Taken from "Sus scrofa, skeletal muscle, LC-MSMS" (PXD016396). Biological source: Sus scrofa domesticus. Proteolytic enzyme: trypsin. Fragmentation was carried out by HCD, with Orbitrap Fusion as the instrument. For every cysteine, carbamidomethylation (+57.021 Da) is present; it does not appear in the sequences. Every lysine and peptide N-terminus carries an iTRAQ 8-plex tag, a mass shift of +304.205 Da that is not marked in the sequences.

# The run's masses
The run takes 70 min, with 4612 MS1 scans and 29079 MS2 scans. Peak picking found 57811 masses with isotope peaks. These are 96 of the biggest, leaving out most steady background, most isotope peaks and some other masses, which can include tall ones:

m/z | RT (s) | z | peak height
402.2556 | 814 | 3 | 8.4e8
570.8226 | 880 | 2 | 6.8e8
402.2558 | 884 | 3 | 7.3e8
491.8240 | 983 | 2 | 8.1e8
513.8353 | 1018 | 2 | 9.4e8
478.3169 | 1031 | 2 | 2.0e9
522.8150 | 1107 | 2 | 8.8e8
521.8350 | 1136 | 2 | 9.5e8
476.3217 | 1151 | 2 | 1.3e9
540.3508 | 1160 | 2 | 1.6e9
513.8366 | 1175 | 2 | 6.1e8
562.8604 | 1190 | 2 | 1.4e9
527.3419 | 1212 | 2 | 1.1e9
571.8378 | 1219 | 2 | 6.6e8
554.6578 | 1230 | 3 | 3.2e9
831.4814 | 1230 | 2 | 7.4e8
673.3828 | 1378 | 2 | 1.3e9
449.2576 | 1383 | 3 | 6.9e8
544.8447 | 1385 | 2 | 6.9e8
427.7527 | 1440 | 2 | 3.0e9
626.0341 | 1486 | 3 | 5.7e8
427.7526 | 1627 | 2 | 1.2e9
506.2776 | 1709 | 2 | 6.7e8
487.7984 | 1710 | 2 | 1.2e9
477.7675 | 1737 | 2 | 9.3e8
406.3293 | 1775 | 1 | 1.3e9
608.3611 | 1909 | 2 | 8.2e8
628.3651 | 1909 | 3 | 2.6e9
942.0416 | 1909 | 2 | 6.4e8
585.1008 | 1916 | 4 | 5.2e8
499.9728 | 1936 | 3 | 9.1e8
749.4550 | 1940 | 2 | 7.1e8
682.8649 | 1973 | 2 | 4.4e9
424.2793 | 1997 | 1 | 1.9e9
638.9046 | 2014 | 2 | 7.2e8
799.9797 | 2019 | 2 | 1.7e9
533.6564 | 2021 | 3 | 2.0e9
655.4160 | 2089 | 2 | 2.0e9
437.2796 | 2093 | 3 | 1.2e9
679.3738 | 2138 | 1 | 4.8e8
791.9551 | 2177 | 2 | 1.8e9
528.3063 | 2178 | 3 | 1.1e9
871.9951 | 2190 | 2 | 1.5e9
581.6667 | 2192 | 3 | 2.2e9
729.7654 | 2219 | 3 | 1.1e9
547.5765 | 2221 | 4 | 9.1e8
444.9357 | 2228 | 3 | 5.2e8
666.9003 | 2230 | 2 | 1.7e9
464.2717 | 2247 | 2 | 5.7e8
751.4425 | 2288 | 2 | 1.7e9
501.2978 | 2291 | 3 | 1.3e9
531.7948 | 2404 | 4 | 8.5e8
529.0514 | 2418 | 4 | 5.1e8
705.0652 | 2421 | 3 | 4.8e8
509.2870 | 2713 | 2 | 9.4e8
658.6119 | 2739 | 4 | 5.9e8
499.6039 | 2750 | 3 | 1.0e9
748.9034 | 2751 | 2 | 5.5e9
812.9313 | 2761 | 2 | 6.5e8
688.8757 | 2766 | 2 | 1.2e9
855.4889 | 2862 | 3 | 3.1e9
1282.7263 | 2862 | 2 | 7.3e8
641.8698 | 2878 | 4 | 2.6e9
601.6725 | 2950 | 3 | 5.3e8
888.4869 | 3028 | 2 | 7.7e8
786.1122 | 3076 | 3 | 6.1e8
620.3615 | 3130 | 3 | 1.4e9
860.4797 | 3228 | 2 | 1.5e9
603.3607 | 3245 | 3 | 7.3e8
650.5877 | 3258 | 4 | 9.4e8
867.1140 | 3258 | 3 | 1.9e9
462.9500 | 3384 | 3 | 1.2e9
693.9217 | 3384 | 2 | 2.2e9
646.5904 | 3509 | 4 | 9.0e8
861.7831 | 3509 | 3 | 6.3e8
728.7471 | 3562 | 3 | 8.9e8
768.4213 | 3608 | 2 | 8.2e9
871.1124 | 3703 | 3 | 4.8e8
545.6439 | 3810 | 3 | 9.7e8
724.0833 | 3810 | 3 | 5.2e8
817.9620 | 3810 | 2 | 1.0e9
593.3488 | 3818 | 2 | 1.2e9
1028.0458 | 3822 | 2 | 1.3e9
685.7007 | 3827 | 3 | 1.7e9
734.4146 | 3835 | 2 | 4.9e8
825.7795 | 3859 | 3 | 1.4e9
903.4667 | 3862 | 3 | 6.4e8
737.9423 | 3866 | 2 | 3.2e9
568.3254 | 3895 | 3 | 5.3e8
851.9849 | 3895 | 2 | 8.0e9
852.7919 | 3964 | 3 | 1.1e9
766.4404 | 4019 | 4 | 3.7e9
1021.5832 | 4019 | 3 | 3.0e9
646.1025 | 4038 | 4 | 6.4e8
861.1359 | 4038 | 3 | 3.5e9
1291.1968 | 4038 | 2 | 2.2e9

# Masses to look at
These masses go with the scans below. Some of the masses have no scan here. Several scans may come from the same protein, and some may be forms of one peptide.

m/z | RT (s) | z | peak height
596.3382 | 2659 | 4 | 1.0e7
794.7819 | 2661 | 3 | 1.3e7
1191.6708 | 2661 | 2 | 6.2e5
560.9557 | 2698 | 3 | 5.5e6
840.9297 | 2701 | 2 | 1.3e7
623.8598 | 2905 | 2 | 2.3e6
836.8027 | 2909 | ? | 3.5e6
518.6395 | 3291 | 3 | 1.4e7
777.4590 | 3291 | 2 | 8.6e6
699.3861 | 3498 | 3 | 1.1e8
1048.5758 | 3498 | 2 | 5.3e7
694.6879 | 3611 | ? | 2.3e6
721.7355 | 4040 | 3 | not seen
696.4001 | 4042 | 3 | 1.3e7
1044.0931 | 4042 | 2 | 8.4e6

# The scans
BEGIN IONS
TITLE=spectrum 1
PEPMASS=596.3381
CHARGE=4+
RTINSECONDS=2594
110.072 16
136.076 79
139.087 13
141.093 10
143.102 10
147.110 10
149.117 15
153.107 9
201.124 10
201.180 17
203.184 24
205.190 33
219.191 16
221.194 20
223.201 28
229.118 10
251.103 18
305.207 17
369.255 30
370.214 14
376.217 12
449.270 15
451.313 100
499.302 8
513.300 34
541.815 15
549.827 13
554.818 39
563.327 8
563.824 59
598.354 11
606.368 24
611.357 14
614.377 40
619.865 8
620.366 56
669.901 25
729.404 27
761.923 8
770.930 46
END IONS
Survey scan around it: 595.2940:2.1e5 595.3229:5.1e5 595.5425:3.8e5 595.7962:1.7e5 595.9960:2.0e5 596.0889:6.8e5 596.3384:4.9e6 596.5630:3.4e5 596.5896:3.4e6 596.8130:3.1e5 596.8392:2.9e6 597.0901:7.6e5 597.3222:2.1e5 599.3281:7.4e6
Interpreted peaks:
451.313 → y1 +K
614.377 → y2 +Y
729.404 → y3 +D
369.255 → b1 2+ +K
449.270 → b2 2+ +C
513.300 → b3 2+ +Q
563.824 → b4 2+ +T
620.366 → b5 2+ +L
669.901 → b6 2+ +V
770.930 → b8 2+ +SD
554.818 → b4-H2O 2+
611.357 → b5-H2O 2+
761.923 → b8-H2O 2+
229.118 → internal-DI
136.076 → Imm-Y
Candidates, best first:
- KCQTLVSDIDYK, 0.99
From: a variant or close relative of Nebulin isoform 3 (A0A481BBQ7)

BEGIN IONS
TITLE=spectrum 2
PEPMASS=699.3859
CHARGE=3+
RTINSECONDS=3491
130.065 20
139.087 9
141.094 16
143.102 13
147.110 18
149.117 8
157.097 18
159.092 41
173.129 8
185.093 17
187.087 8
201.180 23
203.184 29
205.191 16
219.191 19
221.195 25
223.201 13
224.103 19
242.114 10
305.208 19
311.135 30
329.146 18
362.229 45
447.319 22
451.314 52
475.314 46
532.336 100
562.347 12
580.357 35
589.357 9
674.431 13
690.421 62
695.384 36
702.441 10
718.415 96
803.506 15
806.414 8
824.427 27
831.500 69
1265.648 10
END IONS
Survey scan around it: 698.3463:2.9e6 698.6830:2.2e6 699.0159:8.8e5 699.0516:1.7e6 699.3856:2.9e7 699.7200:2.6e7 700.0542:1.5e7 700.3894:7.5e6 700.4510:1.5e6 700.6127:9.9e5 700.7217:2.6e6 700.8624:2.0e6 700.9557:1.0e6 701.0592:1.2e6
Interpreted peaks:
451.314 → y1 +K
580.357 → y2 +E
695.384 → y3 +D
824.427 → y4 +E
1265.648 → y9
362.229 → b1 +G
475.314 → b2 +I
532.336 → b3 +G
718.415 → b4 +W
831.500 → b5 +L
562.347 → y2-H2O
806.414 → y4-H2O
447.319 → a2
690.421 → a4
803.506 → a5
157.097 → internal-PS-CO
185.093 → internal-PS
224.103 → internal-PSG-H2O
242.114 → internal-PSG
329.146 → internal-PSGS
159.092 → Imm-W
Candidates, best first:
- GIGWLPSGSLEDEK, 0.99
From: a variant or close relative of Nebulin isoform 3 (A0A481BBQ7)

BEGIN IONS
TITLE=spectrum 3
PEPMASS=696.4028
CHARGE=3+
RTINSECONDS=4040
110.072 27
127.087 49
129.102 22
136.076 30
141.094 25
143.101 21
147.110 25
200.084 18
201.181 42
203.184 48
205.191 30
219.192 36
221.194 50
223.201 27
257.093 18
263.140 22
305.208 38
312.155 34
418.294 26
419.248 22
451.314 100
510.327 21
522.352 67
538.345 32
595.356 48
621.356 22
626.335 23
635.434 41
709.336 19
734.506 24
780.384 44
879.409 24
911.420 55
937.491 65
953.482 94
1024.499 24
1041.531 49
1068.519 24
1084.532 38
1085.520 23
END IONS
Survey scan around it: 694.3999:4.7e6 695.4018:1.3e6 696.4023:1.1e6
Interpreted peaks:
451.314 → y1 +K
522.352 → y2 +A
635.434 → y3 +L
734.506 → y4 +V
626.335 → b3 +FSS
937.491 → b6 +PVD
1084.532 → b7 +M[Oxidation]
312.155 → internal-PVD
Candidates, best first:
- FSSPVDM[Oxidation]LGVVLAK, 0.99
From: a variant or close relative of Nebulin isoform 3 (A0A481BBQ7)

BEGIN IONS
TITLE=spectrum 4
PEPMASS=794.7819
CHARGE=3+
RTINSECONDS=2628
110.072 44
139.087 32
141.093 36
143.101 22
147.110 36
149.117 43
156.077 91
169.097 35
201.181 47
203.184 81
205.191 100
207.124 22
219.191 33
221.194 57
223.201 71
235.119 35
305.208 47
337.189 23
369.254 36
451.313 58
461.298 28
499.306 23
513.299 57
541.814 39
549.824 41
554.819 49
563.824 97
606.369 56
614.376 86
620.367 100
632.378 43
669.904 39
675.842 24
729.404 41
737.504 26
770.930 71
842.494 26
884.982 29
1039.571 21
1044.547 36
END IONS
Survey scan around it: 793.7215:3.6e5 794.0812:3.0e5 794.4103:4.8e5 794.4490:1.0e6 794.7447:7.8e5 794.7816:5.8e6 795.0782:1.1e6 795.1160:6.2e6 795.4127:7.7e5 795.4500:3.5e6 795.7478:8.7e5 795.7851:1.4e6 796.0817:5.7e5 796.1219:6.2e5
Same neutral mass as scan 1, at another charge. The peaks in common include scan 1's b3 2+, b4 2+, b5 2+, b6 2+, b8 2+, y1, y2 and y3.
Interpreted peaks:
451.313 → y1 +K
614.376 → y2 +Y
729.404 → y3 +D
842.494 → y4 +I
1044.547 → y6 +SD
737.504 → b1 +K
369.254 → b1 2+
513.299 → b3 2+ +CQ
563.824 → b4 2+ +T
620.367 → b5 2+ +L
669.904 → b6 2+ +V
770.930 → b8 2+ +SD
884.982 → b10 2+ +ID
554.819 → b4-H2O 2+
305.208 → cleaved tag
Candidates, best first:
- KCQTLVSDIDYK, 0.99
From: a variant or close relative of Nebulin isoform 3 (A0A481BBQ7)

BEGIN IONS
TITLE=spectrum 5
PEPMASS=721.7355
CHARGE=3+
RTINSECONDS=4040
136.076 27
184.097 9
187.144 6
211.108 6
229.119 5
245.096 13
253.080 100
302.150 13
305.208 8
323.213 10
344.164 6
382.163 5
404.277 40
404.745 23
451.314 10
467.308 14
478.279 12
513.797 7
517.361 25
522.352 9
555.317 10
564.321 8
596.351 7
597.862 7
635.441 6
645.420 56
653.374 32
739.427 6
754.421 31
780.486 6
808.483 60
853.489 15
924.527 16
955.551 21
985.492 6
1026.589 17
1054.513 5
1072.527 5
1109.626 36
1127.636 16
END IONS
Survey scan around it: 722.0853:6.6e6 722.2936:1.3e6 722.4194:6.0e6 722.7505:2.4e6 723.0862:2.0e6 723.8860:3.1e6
Interpreted peaks:
451.314 → y1 +K
522.352 → y2 +A
635.441 → y3 +L
739.427 → b4
985.492 → b6 +MD
1072.527 → b7 +S
1054.513 → b7-H2O
Candidates, best first:
- FSSLMDSIPM[Oxidation]VLAK, 0.90
From: a variant or close relative of Nebulin isoform 3 (A0A481BBQ7)

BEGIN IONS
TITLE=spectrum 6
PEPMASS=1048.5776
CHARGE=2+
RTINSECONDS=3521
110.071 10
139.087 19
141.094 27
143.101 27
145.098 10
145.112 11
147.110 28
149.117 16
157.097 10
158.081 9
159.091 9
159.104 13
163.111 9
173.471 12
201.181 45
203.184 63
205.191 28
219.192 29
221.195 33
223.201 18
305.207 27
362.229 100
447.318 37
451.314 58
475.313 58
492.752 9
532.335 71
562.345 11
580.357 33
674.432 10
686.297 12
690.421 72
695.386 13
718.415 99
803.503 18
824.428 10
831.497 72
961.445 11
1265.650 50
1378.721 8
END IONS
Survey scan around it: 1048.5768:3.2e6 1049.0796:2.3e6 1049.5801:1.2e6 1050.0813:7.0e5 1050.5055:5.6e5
The same neutral mass as scan 2, at another charge. Recurring here: scan 2's b3, b4, b5, y1, y2, y3, y4 and y9.
Interpreted peaks:
451.314 → y1 +K
580.357 → y2 +E
695.386 → y3 +D
824.428 → y4 +E
1265.650 → y9
1378.721 → y10 +L
362.229 → b1 +G
475.313 → b2 +I
532.335 → b3 +G
718.415 → b4 +W
831.497 → b5 +L
562.345 → y2-H2O
447.318 → a2
690.421 → a4
803.503 → a5
159.091 → Imm-W
Candidates, best first:
- GIGWLPSGSLEDEK, 0.99
From: a variant or close relative of Nebulin isoform 3 (A0A481BBQ7)

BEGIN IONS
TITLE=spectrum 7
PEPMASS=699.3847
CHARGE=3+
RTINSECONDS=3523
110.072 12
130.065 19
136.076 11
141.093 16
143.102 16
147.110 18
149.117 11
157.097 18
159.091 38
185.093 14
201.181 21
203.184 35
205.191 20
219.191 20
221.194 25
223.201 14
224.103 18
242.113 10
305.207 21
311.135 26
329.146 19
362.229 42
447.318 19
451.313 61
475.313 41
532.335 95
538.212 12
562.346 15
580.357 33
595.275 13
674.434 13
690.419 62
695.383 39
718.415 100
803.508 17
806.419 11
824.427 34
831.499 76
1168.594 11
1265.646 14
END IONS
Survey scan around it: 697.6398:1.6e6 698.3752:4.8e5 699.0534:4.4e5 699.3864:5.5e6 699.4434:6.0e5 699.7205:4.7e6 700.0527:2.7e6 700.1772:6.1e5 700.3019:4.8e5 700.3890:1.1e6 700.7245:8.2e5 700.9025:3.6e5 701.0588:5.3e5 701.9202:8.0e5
Same precursor as scan 2. Recurring here: scan 2's b3, b4, b5, y1, y2, y3, y4 and y9.
Interpreted peaks:
451.313 → y1 +K
580.357 → y2 +E
695.383 → y3 +D
824.427 → y4 +E
1168.594 → y8
1265.646 → y9 +P
362.229 → b1 +G
475.313 → b2 +I
532.335 → b3 +G
718.415 → b4 +W
831.499 → b5 +L
562.346 → y2-H2O
806.419 → y4-H2O
447.318 → a2
690.419 → a4
803.508 → a5
224.103 → internal-PSG-H2O
242.113 → internal-PSG
329.146 → internal-PSGS
159.091 → Imm-W
Candidates, best first:
- GIGWLPSGSLEDEK, 0.99
From: a variant or close relative of Nebulin isoform 3 (A0A481BBQ7)

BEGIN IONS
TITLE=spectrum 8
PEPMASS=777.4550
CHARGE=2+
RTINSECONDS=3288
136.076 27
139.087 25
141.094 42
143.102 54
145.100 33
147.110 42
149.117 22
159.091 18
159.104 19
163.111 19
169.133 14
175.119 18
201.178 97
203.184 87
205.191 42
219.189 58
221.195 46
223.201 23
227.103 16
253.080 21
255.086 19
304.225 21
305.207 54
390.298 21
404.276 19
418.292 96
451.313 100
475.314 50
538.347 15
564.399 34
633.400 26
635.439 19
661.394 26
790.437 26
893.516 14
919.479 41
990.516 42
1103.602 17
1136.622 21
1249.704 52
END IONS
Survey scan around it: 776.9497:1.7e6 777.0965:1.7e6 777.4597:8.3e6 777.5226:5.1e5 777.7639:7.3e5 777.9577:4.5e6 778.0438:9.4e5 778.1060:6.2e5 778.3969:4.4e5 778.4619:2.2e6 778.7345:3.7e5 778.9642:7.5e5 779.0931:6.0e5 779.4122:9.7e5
Interpreted peaks:
451.313 → y1 +K
564.399 → y2 +L
635.439 → y3 +A
893.516 → y5 +EE
1136.622 → y7 +GW
418.292 → b1 +L
475.314 → b2 +G
661.394 → b3 +W
790.437 → b4 +E
919.479 → b5 +E
990.516 → b6 +A
1103.602 → b7 +L
390.298 → a1
633.400 → a3
159.091 → Imm-W
Candidates, best first:
- LGWEEALK, 0.99
From: a variant or close relative of Nebulin isoform 3 (A0A481BBQ7)

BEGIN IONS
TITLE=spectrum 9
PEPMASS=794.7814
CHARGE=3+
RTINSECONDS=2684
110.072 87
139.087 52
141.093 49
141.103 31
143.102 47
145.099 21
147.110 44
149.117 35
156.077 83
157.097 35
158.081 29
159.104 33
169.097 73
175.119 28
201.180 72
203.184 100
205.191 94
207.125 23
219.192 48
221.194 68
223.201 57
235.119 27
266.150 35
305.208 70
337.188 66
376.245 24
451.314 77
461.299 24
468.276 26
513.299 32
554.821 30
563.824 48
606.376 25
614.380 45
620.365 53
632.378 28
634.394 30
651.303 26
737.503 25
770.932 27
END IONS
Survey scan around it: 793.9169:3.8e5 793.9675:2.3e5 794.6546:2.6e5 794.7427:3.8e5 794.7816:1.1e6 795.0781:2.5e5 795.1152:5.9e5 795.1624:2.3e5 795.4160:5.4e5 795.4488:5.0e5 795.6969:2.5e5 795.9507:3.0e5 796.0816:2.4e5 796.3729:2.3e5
Same neutral mass as scan 1, in a different charge state. The peaks in common include that scan's b3 2+, b4 2+, b5 2+, b8 2+, y1 and y2.
Interpreted peaks:
451.314 → y1 +K
614.380 → y2 +Y
737.503 → b1 +K
513.299 → b3 2+ +CQ
563.824 → b4 2+ +T
620.365 → b5 2+ +L
770.932 → b8 2+ +VSD
554.821 → b4-H2O 2+
305.208 → cleaved tag
Candidates, best first:
- KCQTLVSDIDYK, 0.99
From: a variant or close relative of Nebulin isoform 3 (A0A481BBQ7)

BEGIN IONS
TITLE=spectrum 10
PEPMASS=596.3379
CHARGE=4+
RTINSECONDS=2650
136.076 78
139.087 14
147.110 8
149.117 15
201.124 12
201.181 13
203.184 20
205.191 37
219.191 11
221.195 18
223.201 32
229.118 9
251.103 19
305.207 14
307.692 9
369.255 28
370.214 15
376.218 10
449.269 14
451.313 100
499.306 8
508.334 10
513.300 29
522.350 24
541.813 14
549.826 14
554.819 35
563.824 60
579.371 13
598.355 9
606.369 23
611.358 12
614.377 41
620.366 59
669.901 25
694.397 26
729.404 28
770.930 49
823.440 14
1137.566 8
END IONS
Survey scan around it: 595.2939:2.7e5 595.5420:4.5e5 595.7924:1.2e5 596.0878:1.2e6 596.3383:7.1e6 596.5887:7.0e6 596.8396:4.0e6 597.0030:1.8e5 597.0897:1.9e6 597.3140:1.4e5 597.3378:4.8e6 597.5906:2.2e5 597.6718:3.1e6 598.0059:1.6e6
Same neutral mass as scan 9, at another charge. The peaks in common include scan 9's b3 2+, b4 2+, b5 2+, b8 2+, y1 and y2.
Interpreted peaks:
451.313 → y1 +K
614.377 → y2 +Y
307.692 → y2 2+
729.404 → y3 +D
369.255 → b1 2+ +K
449.269 → b2 2+ +C
513.300 → b3 2+ +Q
563.824 → b4 2+ +T
620.366 → b5 2+ +L
669.901 → b6 2+ +V
770.930 → b8 2+ +SD
554.819 → b4-H2O 2+
611.358 → b5-H2O 2+
201.124 → internal-DI-CO
229.118 → internal-DI
136.076 → Imm-Y
Candidates, best first:
- KCQTLVSDIDYK, 0.99
From: a variant or close relative of Nebulin isoform 3 (A0A481BBQ7)

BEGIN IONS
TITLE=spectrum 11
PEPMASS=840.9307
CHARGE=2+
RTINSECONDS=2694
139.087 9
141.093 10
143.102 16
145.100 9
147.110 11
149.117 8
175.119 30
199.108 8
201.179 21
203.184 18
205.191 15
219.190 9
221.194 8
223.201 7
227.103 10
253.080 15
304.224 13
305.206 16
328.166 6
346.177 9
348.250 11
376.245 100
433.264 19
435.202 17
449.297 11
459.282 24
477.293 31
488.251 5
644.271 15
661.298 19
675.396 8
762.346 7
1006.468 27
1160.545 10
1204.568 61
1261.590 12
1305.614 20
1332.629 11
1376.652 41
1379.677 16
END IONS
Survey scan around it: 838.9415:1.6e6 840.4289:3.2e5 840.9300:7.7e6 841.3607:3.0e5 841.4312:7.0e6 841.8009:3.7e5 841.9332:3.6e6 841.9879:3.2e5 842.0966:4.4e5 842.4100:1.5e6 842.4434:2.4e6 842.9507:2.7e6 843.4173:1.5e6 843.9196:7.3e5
Interpreted peaks:
175.119 → y1 +R
435.202 → y3 +ME
661.298 → y5 +PE
762.346 → y6 +T
1006.468 → y8 +PF
1204.568 → y10 +PT
1305.614 → y11 +T
477.293 → b2 +AT
675.396 → b4 +PT
644.271 → y5-NH3
459.282 → b2-H2O
199.108 → internal-TP
227.103 → internal-PE
328.166 → internal-TPF-H2O
346.177 → internal-TPF
Candidates, best first:
- ATPTPFTPEMER, 0.99
From: a variant or close relative of Nebulin isoform 3 (A0A481BBQ7)

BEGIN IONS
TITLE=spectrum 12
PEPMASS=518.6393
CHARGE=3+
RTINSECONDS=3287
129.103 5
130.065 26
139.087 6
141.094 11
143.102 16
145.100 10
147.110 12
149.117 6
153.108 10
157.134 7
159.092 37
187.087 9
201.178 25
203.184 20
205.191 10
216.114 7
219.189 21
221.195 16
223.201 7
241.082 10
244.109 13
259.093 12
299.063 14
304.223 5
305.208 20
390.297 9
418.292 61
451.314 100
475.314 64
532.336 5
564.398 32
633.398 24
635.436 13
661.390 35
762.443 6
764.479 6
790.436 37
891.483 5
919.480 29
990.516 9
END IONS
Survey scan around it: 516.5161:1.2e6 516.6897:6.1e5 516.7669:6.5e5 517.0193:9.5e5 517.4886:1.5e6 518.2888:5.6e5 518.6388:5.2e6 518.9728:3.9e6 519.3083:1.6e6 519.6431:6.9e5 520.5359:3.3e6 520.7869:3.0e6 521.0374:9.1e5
The same neutral mass as scan 8, at another charge and at about the same time. The peaks in common include that scan's b2, b3, b4, b5, b6, y1, y2 and y3.
Interpreted peaks:
451.314 → y1 +K
564.398 → y2 +L
635.436 → y3 +A
764.479 → y4 +E
418.292 → b1 +L
475.314 → b2 +G
661.390 → b3 +W
790.436 → b4 +E
919.480 → b5 +E
990.516 → b6 +A
390.297 → a1
633.398 → a3
762.443 → a4
891.483 → a5
241.082 → internal-EE-H2O
244.109 → internal-GW
259.093 → internal-EE
159.092 → Imm-W
Candidates, best first:
- LGWEEALK, 0.99
From: a variant or close relative of Nebulin isoform 3 (A0A481BBQ7)

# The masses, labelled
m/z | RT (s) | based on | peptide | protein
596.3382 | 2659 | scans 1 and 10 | KCQTLVSDIDYK | a variant or close relative of Nebulin isoform 3 (A0A481BBQ7)
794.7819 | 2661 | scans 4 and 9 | KCQTLVSDIDYK | a variant or close relative of Nebulin isoform 3 (A0A481BBQ7)
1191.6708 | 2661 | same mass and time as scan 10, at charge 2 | KCQTLVSDIDYK | a variant or close relative of Nebulin isoform 3 (A0A481BBQ7)
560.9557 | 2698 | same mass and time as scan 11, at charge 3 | ATPTPFTPEMER | a variant or close relative of Nebulin isoform 3 (A0A481BBQ7)
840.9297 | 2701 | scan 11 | ATPTPFTPEMER | a variant or close relative of Nebulin isoform 3 (A0A481BBQ7)
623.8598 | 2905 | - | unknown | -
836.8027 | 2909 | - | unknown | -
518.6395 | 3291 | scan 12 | LGWEEALK | a variant or close relative of Nebulin isoform 3 (A0A481BBQ7)
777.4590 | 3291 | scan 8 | LGWEEALK | a variant or close relative of Nebulin isoform 3 (A0A481BBQ7)
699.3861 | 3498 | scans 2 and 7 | GIGWLPSGSLEDEK | a variant or close relative of Nebulin isoform 3 (A0A481BBQ7)
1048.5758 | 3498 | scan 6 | GIGWLPSGSLEDEK | a variant or close relative of Nebulin isoform 3 (A0A481BBQ7)
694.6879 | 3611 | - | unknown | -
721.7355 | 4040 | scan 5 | FSSLMDSIPM[Oxidation]VLAK | a variant or close relative of Nebulin isoform 3 (A0A481BBQ7)
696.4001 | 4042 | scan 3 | FSSPVDM[Oxidation]LGVVLAK | a variant or close relative of Nebulin isoform 3 (A0A481BBQ7)
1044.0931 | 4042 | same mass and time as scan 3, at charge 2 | FSSPVDM[Oxidation]LGVVLAK | a variant or close relative of Nebulin isoform 3 (A0A481BBQ7)

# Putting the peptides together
- Scans 1, 2, 3, 4, 5, 6, 7, 8, 9, 10, 11 and 12: 6 peptides of Nebulin isoform 3 (A0A481BBQ7) or of its close relatives.